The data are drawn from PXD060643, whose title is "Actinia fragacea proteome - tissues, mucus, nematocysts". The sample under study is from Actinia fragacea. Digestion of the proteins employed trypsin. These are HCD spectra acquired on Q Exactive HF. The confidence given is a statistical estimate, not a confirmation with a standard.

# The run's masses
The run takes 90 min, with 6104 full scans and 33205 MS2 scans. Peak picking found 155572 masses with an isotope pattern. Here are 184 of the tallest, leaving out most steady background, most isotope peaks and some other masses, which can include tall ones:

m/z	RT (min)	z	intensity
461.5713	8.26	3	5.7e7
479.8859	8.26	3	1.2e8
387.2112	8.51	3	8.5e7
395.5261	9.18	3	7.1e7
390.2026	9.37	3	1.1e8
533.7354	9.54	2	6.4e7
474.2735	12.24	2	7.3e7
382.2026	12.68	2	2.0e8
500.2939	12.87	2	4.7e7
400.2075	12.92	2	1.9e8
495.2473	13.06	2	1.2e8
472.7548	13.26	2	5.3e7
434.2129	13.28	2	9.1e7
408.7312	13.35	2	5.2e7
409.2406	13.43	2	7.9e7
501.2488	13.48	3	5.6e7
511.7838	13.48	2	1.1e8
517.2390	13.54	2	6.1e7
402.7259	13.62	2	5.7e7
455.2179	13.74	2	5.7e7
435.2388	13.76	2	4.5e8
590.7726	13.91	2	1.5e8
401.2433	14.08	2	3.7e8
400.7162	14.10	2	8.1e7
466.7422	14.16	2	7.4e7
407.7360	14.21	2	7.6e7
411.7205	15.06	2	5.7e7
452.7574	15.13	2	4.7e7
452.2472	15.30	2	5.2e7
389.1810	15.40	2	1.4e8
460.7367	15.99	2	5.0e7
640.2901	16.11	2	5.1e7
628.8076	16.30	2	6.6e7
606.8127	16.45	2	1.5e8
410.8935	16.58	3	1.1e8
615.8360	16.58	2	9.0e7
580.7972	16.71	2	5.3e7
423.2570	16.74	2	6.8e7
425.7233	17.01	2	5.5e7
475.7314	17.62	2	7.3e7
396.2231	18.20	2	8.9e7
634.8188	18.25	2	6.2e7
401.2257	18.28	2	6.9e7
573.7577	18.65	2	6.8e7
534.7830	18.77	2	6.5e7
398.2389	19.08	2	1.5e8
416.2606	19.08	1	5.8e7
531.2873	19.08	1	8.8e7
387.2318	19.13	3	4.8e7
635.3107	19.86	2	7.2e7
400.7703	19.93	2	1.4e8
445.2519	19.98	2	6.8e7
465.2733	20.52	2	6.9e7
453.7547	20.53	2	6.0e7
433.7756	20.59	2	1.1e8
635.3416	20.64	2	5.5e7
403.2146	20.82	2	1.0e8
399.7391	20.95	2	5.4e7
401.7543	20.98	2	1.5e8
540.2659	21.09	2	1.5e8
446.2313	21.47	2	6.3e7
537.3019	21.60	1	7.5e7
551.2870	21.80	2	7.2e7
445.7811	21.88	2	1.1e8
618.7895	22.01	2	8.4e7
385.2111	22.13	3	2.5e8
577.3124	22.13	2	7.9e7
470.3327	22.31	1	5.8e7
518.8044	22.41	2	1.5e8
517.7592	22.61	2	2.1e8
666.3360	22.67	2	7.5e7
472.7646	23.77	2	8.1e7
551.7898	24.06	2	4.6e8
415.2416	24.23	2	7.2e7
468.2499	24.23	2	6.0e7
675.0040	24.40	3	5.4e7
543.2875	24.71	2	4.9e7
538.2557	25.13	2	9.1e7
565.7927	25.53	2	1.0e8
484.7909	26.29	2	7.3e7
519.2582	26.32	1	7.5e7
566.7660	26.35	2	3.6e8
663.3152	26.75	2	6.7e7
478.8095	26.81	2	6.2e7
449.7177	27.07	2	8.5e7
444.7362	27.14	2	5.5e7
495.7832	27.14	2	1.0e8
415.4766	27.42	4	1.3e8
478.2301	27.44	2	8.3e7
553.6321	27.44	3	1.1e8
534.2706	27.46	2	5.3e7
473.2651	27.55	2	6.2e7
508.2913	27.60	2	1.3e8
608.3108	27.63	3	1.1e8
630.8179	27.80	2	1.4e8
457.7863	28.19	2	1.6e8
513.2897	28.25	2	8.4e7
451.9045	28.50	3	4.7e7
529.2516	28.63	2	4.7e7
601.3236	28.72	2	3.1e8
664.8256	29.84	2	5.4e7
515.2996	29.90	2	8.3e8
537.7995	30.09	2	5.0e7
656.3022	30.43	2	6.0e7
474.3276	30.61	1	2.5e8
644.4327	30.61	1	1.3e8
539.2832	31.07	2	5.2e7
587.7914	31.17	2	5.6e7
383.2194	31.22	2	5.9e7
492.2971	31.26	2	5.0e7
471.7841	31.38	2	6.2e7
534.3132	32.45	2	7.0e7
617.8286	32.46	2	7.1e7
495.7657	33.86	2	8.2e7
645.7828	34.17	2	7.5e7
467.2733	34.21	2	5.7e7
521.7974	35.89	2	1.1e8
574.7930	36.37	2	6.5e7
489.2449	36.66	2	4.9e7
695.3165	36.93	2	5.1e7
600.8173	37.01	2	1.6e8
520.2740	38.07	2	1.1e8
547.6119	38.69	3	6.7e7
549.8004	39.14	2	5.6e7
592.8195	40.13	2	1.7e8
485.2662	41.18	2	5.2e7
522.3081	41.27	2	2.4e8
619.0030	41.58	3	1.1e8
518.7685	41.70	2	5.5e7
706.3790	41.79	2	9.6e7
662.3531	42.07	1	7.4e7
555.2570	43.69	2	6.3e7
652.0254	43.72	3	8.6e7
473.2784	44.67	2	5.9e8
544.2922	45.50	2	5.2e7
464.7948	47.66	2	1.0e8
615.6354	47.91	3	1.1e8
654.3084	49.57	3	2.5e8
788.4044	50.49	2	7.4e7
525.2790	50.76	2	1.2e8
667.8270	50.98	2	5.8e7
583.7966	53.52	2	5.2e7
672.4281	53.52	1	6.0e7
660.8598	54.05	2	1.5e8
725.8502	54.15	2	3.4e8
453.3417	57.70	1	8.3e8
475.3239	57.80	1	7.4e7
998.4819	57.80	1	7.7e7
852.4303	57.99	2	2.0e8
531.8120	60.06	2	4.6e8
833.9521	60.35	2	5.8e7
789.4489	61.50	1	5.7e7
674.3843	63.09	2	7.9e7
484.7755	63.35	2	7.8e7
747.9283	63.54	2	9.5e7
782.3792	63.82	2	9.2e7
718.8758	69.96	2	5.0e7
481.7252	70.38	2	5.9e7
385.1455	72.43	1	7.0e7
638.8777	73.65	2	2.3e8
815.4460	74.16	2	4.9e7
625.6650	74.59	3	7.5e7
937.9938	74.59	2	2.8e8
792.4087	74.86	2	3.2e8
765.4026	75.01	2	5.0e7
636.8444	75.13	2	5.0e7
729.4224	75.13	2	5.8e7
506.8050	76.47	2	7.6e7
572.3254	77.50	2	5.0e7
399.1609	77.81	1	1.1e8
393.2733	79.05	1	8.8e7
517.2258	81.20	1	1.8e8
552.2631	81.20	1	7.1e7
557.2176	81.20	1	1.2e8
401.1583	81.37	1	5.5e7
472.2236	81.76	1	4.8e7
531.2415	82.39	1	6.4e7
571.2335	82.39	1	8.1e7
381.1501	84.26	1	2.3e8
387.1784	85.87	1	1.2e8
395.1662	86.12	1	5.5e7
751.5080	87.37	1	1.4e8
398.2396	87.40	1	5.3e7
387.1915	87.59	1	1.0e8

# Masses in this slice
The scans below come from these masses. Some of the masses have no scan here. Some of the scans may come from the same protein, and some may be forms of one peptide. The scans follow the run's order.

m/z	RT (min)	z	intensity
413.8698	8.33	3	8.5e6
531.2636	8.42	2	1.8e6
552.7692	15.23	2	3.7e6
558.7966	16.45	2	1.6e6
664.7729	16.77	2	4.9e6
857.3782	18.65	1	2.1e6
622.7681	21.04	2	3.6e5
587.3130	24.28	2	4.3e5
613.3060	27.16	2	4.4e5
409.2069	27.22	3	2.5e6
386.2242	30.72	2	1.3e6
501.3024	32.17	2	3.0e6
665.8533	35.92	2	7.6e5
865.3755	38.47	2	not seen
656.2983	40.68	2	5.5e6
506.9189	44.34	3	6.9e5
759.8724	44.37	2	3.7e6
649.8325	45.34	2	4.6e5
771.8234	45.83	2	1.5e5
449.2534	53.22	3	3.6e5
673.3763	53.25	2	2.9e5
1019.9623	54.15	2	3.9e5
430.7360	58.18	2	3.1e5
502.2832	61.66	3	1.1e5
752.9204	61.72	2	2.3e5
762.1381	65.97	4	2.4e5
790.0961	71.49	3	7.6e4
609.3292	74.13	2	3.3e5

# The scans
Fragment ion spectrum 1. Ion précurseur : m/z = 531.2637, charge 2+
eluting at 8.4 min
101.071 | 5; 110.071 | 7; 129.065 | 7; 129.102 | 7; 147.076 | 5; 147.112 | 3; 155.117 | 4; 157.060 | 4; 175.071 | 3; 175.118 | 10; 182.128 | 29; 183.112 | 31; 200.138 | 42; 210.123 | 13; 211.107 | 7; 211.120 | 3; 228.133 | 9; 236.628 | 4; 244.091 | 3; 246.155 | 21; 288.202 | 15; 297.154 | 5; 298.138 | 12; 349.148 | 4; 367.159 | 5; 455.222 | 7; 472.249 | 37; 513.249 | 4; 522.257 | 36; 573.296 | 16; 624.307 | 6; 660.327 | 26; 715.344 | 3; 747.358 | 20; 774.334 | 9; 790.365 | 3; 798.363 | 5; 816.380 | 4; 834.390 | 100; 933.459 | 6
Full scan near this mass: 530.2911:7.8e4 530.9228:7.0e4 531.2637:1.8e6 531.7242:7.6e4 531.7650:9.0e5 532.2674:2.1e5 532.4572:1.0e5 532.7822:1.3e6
Ranked matches: {"QVSSSTPEAR": "high"}
Interpreted peaks:
101.071 a1
147.076 internal SS-28
157.060 internal SS-18
175.071 internal SS
175.118 y1
200.138 a2
210.123 b2-18
211.107 b2-17
228.133 b2
246.155 y2
297.154 b3-18
298.138 b3-17
455.222 y4-17
472.249 y4
522.257 prec-18^2
573.296 y5
660.327 y6
747.358 y7
798.363 b8-18
834.390 y8
933.459 y9

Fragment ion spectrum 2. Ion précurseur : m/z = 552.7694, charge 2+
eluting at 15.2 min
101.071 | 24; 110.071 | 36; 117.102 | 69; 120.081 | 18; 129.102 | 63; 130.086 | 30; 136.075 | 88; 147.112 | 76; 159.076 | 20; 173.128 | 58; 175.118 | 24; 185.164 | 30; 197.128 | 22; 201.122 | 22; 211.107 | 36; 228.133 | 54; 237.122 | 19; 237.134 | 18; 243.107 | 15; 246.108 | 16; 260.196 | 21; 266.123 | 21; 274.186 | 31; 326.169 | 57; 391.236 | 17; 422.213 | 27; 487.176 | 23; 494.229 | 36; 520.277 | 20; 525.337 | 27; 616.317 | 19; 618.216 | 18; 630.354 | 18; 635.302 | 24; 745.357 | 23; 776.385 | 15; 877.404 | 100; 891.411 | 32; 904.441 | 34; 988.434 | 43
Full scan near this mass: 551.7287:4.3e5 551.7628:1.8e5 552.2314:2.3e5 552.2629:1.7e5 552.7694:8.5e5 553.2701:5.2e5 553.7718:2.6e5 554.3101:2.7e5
Ranked matches: {"VQNQDEMLK": "high"}
Interpreted peaks:
101.071 imm Q
129.102 y1-18
130.086 y1-17
147.112 y1
211.107 b2-17
228.133 b2
260.196 y2
391.236 y3
487.176 internal NQDE
494.229 y8-18^2
520.277 y4
635.302 y5
745.357 y6-18
877.404 y7
988.434 y8-17

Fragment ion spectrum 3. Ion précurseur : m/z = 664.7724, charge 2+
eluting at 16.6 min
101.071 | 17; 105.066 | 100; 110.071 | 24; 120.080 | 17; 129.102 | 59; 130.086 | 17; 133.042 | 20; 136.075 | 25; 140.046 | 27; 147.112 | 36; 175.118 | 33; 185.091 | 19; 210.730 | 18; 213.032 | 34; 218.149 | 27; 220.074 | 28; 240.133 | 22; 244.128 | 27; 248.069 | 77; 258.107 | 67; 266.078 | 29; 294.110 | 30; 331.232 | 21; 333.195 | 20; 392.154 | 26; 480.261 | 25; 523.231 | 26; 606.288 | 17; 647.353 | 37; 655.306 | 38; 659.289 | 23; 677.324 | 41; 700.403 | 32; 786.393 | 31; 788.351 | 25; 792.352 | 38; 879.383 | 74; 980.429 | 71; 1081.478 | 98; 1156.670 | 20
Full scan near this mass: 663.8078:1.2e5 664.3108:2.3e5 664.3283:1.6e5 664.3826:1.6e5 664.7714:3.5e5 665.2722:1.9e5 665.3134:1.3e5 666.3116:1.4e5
Ranked matches: {"SC[Carbamidomethyl]TTSDGC[Propionamide]DLAK": "medium"}
Interpreted peaks:
129.102 y1-18
130.086 y1-17
133.042 imm C(cam)
147.112 y1
218.149 y2
220.074 a2
248.069 b2
331.232 y3
677.324 y6
792.352 y7
879.383 y8
980.429 y9
1081.478 y10

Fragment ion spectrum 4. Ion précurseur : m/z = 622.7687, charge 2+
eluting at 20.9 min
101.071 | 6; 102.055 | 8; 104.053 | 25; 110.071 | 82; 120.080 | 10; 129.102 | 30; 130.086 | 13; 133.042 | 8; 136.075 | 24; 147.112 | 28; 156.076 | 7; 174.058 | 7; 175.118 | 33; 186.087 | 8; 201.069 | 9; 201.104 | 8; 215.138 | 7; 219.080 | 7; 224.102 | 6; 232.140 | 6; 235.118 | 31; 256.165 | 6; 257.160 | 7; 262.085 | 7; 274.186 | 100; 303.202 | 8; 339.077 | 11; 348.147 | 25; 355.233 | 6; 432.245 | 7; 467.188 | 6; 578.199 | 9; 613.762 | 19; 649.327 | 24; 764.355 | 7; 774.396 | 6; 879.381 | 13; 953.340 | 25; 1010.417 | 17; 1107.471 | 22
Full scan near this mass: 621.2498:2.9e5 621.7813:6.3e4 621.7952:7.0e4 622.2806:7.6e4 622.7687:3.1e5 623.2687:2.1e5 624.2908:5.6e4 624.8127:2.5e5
Ranked matches: {"HPMDDYPDVR": "high"}
Interpreted peaks:
104.053 imm M
110.071 imm H
136.075 imm Y
175.118 y1
235.118 b2
257.160 y2-17
274.186 y2
348.147 b3-18
578.199 b5-18
613.762 prec-18^2
649.327 y5
764.355 y6
879.381 y7
953.340 b8-18
1010.417 y8
1107.471 y9

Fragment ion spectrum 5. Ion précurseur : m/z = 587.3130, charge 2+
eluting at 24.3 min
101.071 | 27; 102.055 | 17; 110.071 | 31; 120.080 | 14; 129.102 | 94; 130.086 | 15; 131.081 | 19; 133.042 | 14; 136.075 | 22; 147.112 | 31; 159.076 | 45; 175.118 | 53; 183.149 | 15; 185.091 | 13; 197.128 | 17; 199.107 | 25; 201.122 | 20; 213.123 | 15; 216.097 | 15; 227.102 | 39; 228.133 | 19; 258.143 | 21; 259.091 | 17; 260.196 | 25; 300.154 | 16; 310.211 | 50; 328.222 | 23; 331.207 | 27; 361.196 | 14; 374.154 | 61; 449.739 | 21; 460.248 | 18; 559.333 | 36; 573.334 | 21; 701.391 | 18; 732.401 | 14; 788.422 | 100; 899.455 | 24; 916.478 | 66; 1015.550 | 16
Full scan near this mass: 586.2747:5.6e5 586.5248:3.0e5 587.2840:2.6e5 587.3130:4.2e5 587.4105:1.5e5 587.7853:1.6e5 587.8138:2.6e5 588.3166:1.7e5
Ranked matches: {"SAVQSQLEGVR": "high"}
Interpreted peaks:
101.071 imm Q
102.055 imm E
131.081 a2
159.076 b2
175.118 y1
258.143 b3
300.154 internal LEG
331.207 y3
449.739 y8-18^2
460.248 y4
573.334 y5
701.391 y6
788.422 y7
899.455 y8-17
916.478 y8
1015.550 y9

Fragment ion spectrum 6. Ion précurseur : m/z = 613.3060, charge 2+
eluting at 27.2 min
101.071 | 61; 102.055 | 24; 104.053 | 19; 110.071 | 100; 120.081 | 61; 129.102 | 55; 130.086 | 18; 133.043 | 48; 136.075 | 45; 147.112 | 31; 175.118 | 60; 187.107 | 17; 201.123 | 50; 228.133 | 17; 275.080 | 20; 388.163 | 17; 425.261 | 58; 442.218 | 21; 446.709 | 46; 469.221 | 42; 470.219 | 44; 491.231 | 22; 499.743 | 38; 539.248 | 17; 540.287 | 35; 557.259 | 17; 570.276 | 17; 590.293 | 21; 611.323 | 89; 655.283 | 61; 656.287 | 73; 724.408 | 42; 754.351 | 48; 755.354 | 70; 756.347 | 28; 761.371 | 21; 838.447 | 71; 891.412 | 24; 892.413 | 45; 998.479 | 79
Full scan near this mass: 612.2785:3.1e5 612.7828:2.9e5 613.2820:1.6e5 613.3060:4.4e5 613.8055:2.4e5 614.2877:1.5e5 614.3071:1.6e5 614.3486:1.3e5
Ranked matches: {"AGVC[Carbamidomethyl]NLADHLR": "high"}
Interpreted peaks:
101.071 a2
110.071 imm H
133.043 imm C(cam)
175.118 y1
228.133 b3
275.080 internal C[Carbamidomethyl]N
388.163 b4
425.261 y3
491.231 y8-17^2
499.743 y8^2
540.287 y4
611.323 y5
724.408 y6
838.447 y7
998.479 y8

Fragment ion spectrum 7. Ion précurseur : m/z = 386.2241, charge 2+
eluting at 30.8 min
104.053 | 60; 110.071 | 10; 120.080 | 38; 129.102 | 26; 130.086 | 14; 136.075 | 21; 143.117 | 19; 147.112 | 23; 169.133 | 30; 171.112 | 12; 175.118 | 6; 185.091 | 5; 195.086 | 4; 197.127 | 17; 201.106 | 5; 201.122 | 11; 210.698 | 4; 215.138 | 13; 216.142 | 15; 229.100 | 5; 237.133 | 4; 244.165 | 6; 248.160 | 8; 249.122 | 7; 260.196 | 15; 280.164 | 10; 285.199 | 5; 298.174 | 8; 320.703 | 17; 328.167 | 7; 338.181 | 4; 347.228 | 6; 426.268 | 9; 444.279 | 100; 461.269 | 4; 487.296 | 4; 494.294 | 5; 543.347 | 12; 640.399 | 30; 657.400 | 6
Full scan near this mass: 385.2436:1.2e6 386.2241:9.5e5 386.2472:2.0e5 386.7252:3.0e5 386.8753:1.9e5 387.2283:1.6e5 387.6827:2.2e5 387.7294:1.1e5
Ranked matches: {"MPVPSLK": "high"}
Interpreted peaks:
104.053 imm M
129.102 y1-18
130.086 y1-17
147.112 y1
169.133 internal PV-28
185.091 internal PS
197.127 internal PV
201.106 a2
201.122 internal SL
229.100 b2
260.196 y2
280.164 internal PSL-18
298.174 internal PSL
320.703 y6^2
328.167 b3
347.228 y3
426.268 y4-18
444.279 y4
494.294 internal PVPSL
543.347 y5
640.399 y6

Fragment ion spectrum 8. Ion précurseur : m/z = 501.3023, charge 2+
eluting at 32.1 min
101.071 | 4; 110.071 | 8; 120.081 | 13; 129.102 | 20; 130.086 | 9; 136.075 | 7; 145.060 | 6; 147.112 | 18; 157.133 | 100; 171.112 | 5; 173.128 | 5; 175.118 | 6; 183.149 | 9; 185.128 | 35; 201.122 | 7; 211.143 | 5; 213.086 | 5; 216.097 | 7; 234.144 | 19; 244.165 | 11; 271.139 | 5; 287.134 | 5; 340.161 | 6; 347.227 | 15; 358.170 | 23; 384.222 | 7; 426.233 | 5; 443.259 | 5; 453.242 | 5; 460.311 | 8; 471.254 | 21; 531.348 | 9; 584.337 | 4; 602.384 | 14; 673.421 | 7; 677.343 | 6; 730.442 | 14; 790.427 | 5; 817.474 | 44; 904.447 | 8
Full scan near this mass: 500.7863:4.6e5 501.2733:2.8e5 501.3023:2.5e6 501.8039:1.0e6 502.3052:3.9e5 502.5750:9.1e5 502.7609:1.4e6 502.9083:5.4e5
Ranked matches: {"ALSGAAAIISK": "high"}
Interpreted peaks:
129.102 y1-18
130.086 y1-17
145.060 internal SG
147.112 y1
157.133 a2
173.128 internal LS-28
185.128 b2
201.122 internal LS
216.097 internal SGA
234.144 y2
244.165 a3
271.139 internal GAAA
287.134 internal SGAA
347.227 y3
443.259 a6
453.242 b6-18
460.311 y4
471.254 b6
531.348 y5
602.384 y6
673.421 y7
730.442 y8
817.474 y9

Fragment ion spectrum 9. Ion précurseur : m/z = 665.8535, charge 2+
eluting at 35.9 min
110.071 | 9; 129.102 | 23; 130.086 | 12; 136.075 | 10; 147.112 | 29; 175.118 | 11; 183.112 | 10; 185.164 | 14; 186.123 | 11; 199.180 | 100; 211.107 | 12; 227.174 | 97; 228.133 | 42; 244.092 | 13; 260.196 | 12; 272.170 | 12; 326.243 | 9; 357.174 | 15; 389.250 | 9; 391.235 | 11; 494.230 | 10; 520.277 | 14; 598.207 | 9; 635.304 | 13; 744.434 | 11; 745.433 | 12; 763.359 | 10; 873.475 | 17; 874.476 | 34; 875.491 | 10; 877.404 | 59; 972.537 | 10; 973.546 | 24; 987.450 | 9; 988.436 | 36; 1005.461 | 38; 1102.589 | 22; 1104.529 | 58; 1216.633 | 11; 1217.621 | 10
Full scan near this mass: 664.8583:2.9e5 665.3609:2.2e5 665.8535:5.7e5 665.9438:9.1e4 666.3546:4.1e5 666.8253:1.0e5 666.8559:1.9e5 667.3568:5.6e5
Against scan 2, this peptide measures about 226.17 Da heavier. The peaks in common include that scan's y1, y2, y3, y4, y5 and y7.
Ranked matches: {"LLVQNQDEMLK": "high"}
Interpreted peaks:
129.102 y1-18
130.086 y1-17
147.112 y1
199.180 a2
227.174 b2
228.133 internal VQ
244.092 internal QD
260.196 y2
326.243 b3
391.235 y3
494.230 y8-18^2
520.277 y4
635.304 y5
763.359 y6
877.404 y7
987.450 y8-18
988.436 y8-17
1005.461 y8
1104.529 y9
1217.621 y10

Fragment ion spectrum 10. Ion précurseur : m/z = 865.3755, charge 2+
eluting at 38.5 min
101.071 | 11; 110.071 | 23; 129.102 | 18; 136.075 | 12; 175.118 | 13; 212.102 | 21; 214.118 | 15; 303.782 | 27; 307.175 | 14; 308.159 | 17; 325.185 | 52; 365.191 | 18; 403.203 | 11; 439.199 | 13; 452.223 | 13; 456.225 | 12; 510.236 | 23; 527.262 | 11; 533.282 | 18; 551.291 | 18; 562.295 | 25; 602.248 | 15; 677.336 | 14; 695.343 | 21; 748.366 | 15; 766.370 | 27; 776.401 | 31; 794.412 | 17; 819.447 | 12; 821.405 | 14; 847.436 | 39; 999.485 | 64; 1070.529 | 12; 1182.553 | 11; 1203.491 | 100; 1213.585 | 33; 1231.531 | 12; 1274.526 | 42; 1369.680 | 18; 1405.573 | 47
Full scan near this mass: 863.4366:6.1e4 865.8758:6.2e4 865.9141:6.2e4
Ranked matches: {"NPIMAPC[Carbamidomethyl]NDQWGNGR": "fairly high"}
Interpreted peaks:
101.071 imm Q
175.118 y1
212.102 b2
307.175 b3-18
308.159 b3-17
325.185 b3
403.203 y4
439.199 b4-17
456.225 b4
510.236 b5-17
527.262 b5
602.248 y10^2
1203.491 y10
1274.526 y11
1405.573 y12

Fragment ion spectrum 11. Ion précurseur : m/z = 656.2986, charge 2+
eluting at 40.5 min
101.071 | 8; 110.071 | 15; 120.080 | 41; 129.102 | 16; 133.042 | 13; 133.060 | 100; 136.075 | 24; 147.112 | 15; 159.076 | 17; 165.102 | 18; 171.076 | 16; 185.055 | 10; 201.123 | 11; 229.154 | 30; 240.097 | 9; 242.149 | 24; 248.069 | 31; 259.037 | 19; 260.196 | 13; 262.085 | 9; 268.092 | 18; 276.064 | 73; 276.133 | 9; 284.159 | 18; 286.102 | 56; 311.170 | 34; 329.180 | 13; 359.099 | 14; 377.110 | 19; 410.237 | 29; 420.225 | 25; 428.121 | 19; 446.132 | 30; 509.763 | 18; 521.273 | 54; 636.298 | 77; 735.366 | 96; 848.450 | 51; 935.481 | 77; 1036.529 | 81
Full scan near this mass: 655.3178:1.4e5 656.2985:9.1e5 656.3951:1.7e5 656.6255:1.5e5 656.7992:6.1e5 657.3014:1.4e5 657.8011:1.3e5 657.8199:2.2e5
Ranked matches: {"DC[Carbamidomethyl]TSLVDTC[Carbamidomethyl]LK": "high"}
Interpreted peaks:
129.102 y1-18
133.042 imm C(cam)
147.112 y1
201.123 internal SL
248.069 a2
260.196 y2
262.085 internal C[Carbamidomethyl]T
276.064 b2
359.099 b3-18
377.110 b3
420.225 y3
446.132 b4-18
509.763 y9-18^2
521.273 y4
636.298 y5
735.366 y6
848.450 y7
935.481 y8
1036.529 y9

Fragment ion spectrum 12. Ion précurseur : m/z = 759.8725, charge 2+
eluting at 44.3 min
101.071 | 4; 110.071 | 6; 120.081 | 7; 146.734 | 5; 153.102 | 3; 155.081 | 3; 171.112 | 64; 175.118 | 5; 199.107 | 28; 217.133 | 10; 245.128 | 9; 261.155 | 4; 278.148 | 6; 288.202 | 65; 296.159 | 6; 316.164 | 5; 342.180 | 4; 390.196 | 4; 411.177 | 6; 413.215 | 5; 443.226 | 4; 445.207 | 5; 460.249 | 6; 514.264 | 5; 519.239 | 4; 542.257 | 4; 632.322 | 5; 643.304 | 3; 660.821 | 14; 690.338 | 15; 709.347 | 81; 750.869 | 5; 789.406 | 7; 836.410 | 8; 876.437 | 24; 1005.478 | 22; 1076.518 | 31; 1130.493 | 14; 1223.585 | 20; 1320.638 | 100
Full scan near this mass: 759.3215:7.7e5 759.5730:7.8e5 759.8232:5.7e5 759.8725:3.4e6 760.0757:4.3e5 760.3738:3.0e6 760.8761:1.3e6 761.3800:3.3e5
Ranked matches: {"TPPFAESVTEGDIR": "high"}
Interpreted peaks:
120.081 imm F
171.112 a2
175.118 y1
199.107 b2
217.133 internal PF-28
245.128 internal PF
278.148 b3-18
288.202 y2
296.159 b3
316.164 internal PFA
342.180 internal PPF
413.215 internal PPFA
443.226 b4
445.207 internal PFAE
460.249 y4
514.264 b5
542.257 internal PPFAE
643.304 b6
660.821 y12^2
690.338 y6
709.347 y13^2
750.869 prec-18^2
789.406 y7
876.437 y8
1005.478 y9
1076.518 y10
1223.585 y11
1320.638 y12
Probably co-isolated: SWHPDHFTC[Carbamidomethyl]AGC[Carbamidomethyl]GDSLQNQGFIEEGGK, charge 4, m/z 759.32; its peaks: y3 261.155, y4 390.196, b3 411.177, y5 519.239, y6 632.322, y8 836.410

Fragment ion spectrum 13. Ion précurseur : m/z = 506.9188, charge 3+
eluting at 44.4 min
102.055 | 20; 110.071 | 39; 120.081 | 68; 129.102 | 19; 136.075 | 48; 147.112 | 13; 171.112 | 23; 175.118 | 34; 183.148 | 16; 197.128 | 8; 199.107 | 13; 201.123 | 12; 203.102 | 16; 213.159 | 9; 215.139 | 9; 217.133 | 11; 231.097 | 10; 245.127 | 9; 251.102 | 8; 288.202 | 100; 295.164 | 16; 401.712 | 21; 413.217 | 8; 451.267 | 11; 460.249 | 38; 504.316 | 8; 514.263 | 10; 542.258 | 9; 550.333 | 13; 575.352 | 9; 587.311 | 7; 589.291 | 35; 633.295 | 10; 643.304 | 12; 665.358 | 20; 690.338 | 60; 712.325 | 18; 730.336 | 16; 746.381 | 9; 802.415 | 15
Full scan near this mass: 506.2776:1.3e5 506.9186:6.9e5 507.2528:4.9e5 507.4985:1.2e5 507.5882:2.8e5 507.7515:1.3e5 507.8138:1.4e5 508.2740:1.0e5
Same neutral mass as scan 12, at another charge and at about the same time. The peaks in common include scan 12's b2, b5, b6, y1, y2, y4 and y6.
Ranked matches: {"TPPFAESVTEGDIR": "high"}
Interpreted peaks:
102.055 imm E
120.081 imm F
171.112 a2
175.118 y1
199.107 b2
201.123 internal VT
203.102 internal TE-28
217.133 internal PF-28
231.097 internal TE
245.127 internal PF
288.202 y2
413.217 internal PPFA
460.249 y4
514.263 b5
542.258 internal PPFAE
589.291 y5
643.304 b6
690.338 y6
712.325 b7-18
730.336 b7

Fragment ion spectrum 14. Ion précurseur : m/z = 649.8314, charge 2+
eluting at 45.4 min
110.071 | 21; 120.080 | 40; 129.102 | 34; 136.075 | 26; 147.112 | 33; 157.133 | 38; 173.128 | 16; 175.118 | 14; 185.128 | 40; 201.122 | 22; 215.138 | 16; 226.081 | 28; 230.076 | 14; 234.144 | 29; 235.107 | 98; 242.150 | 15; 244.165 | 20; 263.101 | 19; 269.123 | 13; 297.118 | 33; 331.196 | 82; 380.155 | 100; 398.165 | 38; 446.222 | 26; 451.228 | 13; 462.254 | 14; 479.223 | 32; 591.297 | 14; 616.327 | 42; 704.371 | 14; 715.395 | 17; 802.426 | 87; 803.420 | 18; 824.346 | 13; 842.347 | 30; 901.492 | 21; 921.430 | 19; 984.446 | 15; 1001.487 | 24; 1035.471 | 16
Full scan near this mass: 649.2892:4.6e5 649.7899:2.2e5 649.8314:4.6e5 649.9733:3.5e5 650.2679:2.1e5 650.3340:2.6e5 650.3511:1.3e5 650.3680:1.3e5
Ranked matches: {"AN[Ammonia-loss]GATVSVGIDPSK": "medium"}
Interpreted peaks:
129.102 y1-18
147.112 y1
173.128 internal TV-28
201.122 internal TV
226.081 b3
234.144 y2
269.123 a4
297.118 b4
331.196 y3
380.155 b5-18
398.165 b5
446.222 y4
479.223 b6-18
616.327 y6
715.395 y7
802.426 y8
901.492 y9

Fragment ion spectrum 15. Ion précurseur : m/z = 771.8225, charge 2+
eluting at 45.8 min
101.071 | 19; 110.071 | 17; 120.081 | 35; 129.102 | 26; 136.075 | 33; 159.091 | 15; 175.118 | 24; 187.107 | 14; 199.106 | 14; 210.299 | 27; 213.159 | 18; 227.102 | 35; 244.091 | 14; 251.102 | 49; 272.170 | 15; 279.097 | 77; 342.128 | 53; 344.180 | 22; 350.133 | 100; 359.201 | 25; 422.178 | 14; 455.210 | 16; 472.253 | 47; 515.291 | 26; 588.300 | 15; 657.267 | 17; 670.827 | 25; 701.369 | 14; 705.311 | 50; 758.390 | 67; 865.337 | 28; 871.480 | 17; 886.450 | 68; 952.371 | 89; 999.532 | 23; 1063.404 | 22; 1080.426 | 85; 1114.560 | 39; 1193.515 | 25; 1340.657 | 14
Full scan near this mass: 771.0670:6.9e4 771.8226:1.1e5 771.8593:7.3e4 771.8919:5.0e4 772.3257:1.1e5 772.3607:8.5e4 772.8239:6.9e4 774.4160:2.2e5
Ranked matches: {"DYAIQSC[Carbamidomethyl]PWSC[Carbamidomethyl]R": "high"}
Interpreted peaks:
101.071 imm Q
136.075 imm Y
159.091 imm W
175.118 y1
251.102 a2
279.097 b2
350.133 b3
422.178 y3
705.311 y5
865.337 y6
952.371 y7
1063.404 y8-17
1080.426 y8
1193.515 y9

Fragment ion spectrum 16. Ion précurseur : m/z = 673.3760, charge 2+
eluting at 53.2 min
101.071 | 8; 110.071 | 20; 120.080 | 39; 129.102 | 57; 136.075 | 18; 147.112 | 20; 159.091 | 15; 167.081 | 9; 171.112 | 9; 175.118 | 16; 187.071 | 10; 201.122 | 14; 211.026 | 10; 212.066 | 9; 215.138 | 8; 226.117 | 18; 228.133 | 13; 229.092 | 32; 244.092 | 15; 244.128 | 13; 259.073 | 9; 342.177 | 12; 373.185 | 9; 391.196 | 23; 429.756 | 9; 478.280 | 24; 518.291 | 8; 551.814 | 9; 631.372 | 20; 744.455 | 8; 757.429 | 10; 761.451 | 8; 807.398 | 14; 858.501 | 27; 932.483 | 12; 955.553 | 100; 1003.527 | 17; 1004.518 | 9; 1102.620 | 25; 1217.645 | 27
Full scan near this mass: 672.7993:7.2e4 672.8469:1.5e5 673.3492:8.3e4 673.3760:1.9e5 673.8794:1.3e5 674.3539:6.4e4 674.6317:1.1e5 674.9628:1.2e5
Ranked matches: {"KDFPNILETLR": "high"}
Interpreted peaks:
120.080 imm F
175.118 y1
215.138 internal TL
226.117 b2-18
228.133 internal NI
244.128 b2
373.185 b3-18
391.196 b3
429.756 y7^2
478.280 y8^2
518.291 y4
551.814 y9^2
631.372 y5
744.455 y6
858.501 y7
955.553 y8
1102.620 y9
1217.645 y10

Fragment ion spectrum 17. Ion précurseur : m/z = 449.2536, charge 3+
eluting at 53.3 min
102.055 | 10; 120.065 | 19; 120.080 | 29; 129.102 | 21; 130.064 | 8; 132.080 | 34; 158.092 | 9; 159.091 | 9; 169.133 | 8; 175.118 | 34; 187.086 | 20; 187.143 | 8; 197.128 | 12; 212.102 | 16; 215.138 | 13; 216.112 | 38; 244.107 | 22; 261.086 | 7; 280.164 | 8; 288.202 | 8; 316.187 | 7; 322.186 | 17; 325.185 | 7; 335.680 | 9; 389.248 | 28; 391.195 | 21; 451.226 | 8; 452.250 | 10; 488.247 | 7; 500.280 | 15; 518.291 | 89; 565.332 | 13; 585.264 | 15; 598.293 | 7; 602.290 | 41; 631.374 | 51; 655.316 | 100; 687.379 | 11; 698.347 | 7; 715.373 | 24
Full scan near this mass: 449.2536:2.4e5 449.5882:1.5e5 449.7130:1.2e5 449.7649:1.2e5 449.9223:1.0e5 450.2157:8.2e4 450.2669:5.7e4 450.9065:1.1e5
The same neutral mass as scan 16, at another charge and at about the same time. Shared peaks include that scan's b3, y1, y4 and y5.
Ranked matches: {"KDFPNILETLR": "high"}
Interpreted peaks:
102.055 imm E
120.080 imm F
158.092 y1-17
175.118 y1
187.143 internal TL-28
197.128 internal TL-18
212.102 internal PN
215.138 internal TL
288.202 y2
316.187 y5^2
325.185 internal PNI
389.248 y3
391.195 b3
488.247 b4
500.280 y4-18
518.291 y4
585.264 b5-17
602.290 b5
631.374 y5
687.379 a6
698.347 b6-17
715.373 b6

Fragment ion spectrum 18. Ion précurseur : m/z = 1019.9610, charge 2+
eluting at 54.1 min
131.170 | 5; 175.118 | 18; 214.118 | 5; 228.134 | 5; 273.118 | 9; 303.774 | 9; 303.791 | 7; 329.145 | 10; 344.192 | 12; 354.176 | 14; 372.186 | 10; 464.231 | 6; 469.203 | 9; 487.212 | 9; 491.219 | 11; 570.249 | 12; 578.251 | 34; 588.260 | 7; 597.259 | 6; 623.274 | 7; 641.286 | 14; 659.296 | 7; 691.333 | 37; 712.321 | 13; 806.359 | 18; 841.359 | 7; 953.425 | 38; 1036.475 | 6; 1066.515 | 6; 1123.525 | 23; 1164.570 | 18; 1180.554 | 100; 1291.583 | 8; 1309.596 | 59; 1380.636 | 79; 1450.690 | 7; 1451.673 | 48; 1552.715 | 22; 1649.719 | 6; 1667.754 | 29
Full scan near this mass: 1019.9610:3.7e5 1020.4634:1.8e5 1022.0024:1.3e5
Ranked matches: {"GTGGVDTAAEGGIFDISNSDR": "fairly high"}
Interpreted peaks:
175.118 y1
214.118 internal GGV
228.134 internal GGI
273.118 b4
329.145 internal GGVD
344.192 a5
354.176 b5-18
372.186 b5
469.203 b6-18
487.212 b6
491.219 y4
570.249 b7-18
578.251 y5
588.260 b7
641.286 b8-18
659.296 b8
691.333 y6
712.321 b9-18
806.359 y7
841.359 b10-18
953.425 y8
1066.515 y9
1123.525 y10
1180.554 y11
1291.583 y12-18
1309.596 y12
1380.636 y13
1451.673 y14
1552.715 y15
1649.719 y16-18
1667.754 y16

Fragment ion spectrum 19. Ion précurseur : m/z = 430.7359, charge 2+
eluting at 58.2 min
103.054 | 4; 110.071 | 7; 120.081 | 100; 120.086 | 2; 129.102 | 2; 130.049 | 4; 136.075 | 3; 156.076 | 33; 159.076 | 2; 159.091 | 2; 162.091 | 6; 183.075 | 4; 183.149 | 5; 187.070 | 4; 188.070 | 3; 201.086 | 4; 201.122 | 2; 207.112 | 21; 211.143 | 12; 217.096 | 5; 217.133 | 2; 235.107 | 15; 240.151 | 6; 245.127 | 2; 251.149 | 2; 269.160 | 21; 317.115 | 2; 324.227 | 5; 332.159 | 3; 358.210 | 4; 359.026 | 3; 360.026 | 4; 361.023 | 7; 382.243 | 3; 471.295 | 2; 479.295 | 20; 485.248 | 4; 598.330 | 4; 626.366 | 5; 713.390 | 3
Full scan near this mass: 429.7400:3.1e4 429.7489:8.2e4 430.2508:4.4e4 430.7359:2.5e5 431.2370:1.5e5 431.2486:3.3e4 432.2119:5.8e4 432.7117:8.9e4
Ranked matches: {"FSFPIIH": "high"}
Interpreted peaks:
110.071 imm H
120.081 imm F
156.076 y1
183.149 internal PI-28
207.112 a2
211.143 internal PI
217.096 b2-18
217.133 internal FP-28
235.107 b2
240.151 y4^2
245.127 internal FP
251.149 y2-18
269.160 y2
324.227 internal PII
332.159 internal SFP
358.210 internal FPI
382.243 y3
471.295 internal FPII
479.295 y4
626.366 y5
713.390 y6

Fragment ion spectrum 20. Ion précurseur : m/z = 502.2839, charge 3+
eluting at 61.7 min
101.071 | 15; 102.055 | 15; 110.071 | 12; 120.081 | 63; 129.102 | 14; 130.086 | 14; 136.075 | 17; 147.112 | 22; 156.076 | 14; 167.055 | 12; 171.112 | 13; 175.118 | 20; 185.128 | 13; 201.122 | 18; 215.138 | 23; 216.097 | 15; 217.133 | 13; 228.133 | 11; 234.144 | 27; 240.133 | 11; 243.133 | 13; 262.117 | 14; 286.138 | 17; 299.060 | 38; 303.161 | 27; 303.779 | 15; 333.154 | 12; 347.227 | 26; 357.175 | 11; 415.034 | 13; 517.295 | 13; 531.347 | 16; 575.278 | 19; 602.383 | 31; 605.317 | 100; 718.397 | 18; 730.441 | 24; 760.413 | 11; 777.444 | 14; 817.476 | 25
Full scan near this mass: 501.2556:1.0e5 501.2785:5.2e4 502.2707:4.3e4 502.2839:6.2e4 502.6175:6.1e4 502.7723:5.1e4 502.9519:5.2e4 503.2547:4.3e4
Against scan 8, the neutral mass is about 503.24 Da heavier. Shared peaks include that scan's y1, y2, y3, y5, y6, y8 and y9.
Ranked matches: {"IENFALSGAAAIISK": "high"}
Interpreted peaks:
102.055 imm E
120.081 imm F
129.102 y1-18
130.086 y1-17
147.112 y1
215.138 a2
216.097 internal SGA
234.144 y2
243.133 b2
333.154 internal NFA
347.227 y3
357.175 b3
531.347 y5
575.278 b5
602.383 y6
730.441 y8
817.476 y9

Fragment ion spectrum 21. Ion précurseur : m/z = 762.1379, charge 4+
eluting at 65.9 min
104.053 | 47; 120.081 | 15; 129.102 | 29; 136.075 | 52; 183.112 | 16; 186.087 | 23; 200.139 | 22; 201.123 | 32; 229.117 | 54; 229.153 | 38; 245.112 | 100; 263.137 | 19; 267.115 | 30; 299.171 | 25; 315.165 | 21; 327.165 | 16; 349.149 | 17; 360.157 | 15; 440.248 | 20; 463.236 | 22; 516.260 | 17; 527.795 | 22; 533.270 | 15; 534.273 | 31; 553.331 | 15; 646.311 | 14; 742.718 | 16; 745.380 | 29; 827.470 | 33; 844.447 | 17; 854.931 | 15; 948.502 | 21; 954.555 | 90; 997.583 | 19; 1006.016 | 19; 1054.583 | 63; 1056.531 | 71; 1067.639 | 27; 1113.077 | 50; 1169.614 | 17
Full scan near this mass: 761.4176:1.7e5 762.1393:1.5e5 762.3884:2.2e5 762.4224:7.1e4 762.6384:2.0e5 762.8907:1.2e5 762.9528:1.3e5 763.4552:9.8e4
Ranked matches: {"LDMYANLLTDAVQHDYKPLVVNQEQK": "fairly high"}
Interpreted peaks:
104.053 imm M
129.102 y1-18
136.075 imm Y
186.087 internal AN
201.123 a2
229.117 b2
299.171 internal ANL
349.149 internal YAN
360.157 b3
527.795 y9^2
646.311 y5
745.380 y6
844.447 y7
854.931 y14-17^2
948.502 y16^2
1006.016 y17^2
1054.583 y9
1056.531 y18^2
1113.077 y19^2
1169.614 y20^2

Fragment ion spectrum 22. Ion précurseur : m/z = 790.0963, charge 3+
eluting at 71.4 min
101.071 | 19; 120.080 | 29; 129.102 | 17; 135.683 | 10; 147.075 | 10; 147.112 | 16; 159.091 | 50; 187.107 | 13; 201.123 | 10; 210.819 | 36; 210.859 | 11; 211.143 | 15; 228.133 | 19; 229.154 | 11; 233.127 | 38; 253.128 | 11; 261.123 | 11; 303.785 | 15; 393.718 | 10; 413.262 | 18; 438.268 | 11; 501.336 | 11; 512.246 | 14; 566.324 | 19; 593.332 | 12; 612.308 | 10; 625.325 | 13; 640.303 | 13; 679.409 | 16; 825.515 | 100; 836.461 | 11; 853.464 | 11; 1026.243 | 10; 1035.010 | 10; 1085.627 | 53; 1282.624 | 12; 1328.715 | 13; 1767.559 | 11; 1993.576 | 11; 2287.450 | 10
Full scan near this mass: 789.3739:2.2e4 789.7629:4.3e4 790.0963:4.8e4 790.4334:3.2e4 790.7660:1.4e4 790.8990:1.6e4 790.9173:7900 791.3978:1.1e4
Ranked matches: {"LNQSVTPLWDQPYPVQIQIK isolated at M+1": "fairly high"}
Interpreted peaks:
101.071 imm Q
129.102 y1-18
147.112 y1
159.091 imm W
187.107 internal SV
201.123 internal VT
211.143 internal PL
228.133 b2
233.127 internal PY-28
261.123 internal PY
413.262 y7^2
438.268 internal PVQI
501.336 y4
512.246 internal PLWD
566.324 internal PVQIQ
625.325 b6-18
640.303 internal PLWDQ
679.409 internal PVQIQI
825.515 y7
853.464 b8
1085.627 y9
1282.624 b11
1328.715 y11

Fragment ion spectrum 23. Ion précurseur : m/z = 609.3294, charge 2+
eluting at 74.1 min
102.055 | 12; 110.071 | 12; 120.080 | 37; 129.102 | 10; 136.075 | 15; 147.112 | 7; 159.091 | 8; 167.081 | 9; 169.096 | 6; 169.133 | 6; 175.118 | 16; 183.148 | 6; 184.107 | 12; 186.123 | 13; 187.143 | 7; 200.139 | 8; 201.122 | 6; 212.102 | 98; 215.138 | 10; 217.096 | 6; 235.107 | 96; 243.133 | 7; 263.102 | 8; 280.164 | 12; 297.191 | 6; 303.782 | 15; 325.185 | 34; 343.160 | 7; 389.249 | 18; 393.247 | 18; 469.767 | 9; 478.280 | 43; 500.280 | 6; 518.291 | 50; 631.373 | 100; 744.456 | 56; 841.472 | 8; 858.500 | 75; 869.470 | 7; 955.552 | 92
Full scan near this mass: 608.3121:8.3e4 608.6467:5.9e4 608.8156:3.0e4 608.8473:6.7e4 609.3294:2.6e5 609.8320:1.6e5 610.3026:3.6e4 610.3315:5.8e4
Compared with scan 16, the neutral mass is about 128.09 Da lighter. The peaks in common include scan 16's y1, y4, y5, y6, y7, y8 and y8^2. Shifted by that mass: scan 16's b3 to 263.102 (b2 here).
Ranked matches: {"DFPNILETLR": "high"}
Interpreted peaks:
102.055 imm E
120.080 imm F
175.118 y1
184.107 internal PN-28
187.143 internal TL-28
212.102 internal PN
215.138 internal TL
235.107 a2
243.133 internal LE
263.102 b2
325.185 internal PNI
389.249 y3
469.767 y8-17^2
478.280 y8^2
500.280 y4-18
518.291 y4
631.373 y5
744.456 y6
841.472 y7-17
858.500 y7
955.552 y8

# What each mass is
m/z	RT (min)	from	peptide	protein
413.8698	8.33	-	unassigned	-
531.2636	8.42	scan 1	QVSSSTPEAR	Dihydrolipoyllysine-residue succinyltransferase component of 2-oxoglutarate dehydrogenase complex, mitochondrial (A0A6P8ISU4)
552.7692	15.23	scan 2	VQNQDEMLK	ADP/ATP translocase (A0A6P8HZN9)
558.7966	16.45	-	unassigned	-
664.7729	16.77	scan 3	SC[Carbamidomethyl]TTSDGC[Propionamide]DLAK (uncertain)	CD59 glycoprotein-like (A0A6P8HMV9), if the peptide is right
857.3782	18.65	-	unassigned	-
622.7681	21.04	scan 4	HPMDDYPDVR	Creatine kinase B-type-like (A0A6P8IUQ8)
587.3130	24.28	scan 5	SAVQSQLEGVR	Exocyst complex component 3-like (A0A6P8IVJ4)
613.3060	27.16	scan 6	AGVC[Carbamidomethyl]NLADHLR	Ferritin (A0A6P8HU65)
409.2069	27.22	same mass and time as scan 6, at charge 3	AGVC[Carbamidomethyl]NLADHLR	Ferritin (A0A6P8HU65)
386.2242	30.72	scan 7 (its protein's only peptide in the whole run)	MPVPSLK	Carnitine O-palmitoyltransferase 1, liver isoform-like (A0A6P8HLT8) (rests on one peptide)
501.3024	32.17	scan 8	ALSGAAAIISK	ADP/ATP translocase (A0A6P8HZN9)
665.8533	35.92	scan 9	LLVQNQDEMLK	ADP/ATP translocase (A0A6P8HZN9)
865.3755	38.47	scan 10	NPIMAPC[Carbamidomethyl]NDQWGNGR	Ferritin (A0A6P8HU65)
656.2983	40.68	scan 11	DC[Carbamidomethyl]TSLVDTC[Carbamidomethyl]LK	CD59 glycoprotein-like (A0A6P8HMV9)
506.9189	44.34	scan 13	TPPFAESVTEGDIR	Dihydrolipoyllysine-residue succinyltransferase component of 2-oxoglutarate dehydrogenase complex, mitochondrial (A0A6P8ISU4)
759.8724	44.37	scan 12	TPPFAESVTEGDIR	Dihydrolipoyllysine-residue succinyltransferase component of 2-oxoglutarate dehydrogenase complex, mitochondrial (A0A6P8ISU4)
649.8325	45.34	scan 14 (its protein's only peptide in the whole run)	AN[Ammonia-loss]GATVSVGIDPSK (uncertain)	60S ribosomal protein L26-like (A0A6P8H2F9), if the peptide is right (rests on one peptide)
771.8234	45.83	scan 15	DYAIQSC[Carbamidomethyl]PWSC[Carbamidomethyl]R	Uncharacterized protein LOC116291117 (A0A6P8HCD2)
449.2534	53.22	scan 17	KDFPNILETLR	Creatine kinase B-type-like (A0A6P8IUQ8)
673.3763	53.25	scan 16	KDFPNILETLR	Creatine kinase B-type-like (A0A6P8IUQ8)
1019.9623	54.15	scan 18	GTGGVDTAAEGGIFDISNSDR	Creatine kinase B-type-like (A0A6P8IUQ8)
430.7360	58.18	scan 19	FSFPIIH	Geranylgeranyl pyrophosphate synthase-like (A0A6P8HUC6)
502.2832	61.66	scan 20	IENFALSGAAAIISK	ADP/ATP translocase (A0A6P8HZN9)
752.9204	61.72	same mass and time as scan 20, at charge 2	IENFALSGAAAIISK	ADP/ATP translocase (A0A6P8HZN9)
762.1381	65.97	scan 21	LDMYANLLTDAVQHDYKPLVVNQEQK	Beta-ureidopropionase (A0A6P8HIQ9)
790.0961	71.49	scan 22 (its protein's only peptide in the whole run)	LNQSVTPLWDQPYPVQIQIK isolated at M+1	tRNA (uracil(54)-C(5))-methyltransferase (A0A6P8ITD0) (rests on one peptide)
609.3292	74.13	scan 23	DFPNILETLR	Creatine kinase B-type-like (A0A6P8IUQ8)

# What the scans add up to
- Scans 1, 12 and 13: 2 peptides of Dihydrolipoyllysine-residue succinyltransferase component of 2-oxoglutarate dehydrogenase complex, mitochondrial (LOC116303830, A0A6P8ISU4, Actinia tenebrosa). These scans cover residues 90-103 and 222-231 of its 478 residues.
- Scans 2, 8, 9 and 20: 4 peptides of ADP/ATP translocase (LOC116294648, A0A6P8HZN9, Actinia tenebrosa). These scans cover residues 10-24 and 35-45 of its 304 residues.
- Scans 4, 16, 17, 18 and 23: 4 peptides of Creatine kinase B-type-like (LOC116304313, A0A6P8IUQ8, Actinia tenebrosa). These scans cover residues 45-54, 335-345 and 350-370 of its 408 residues.
- Scans 6 and 10: 2 peptides of Ferritin (LOC116295309, A0A6P8HU65, Actinia tenebrosa). These scans cover residues 24-34 and 134-148 of its 225 residues.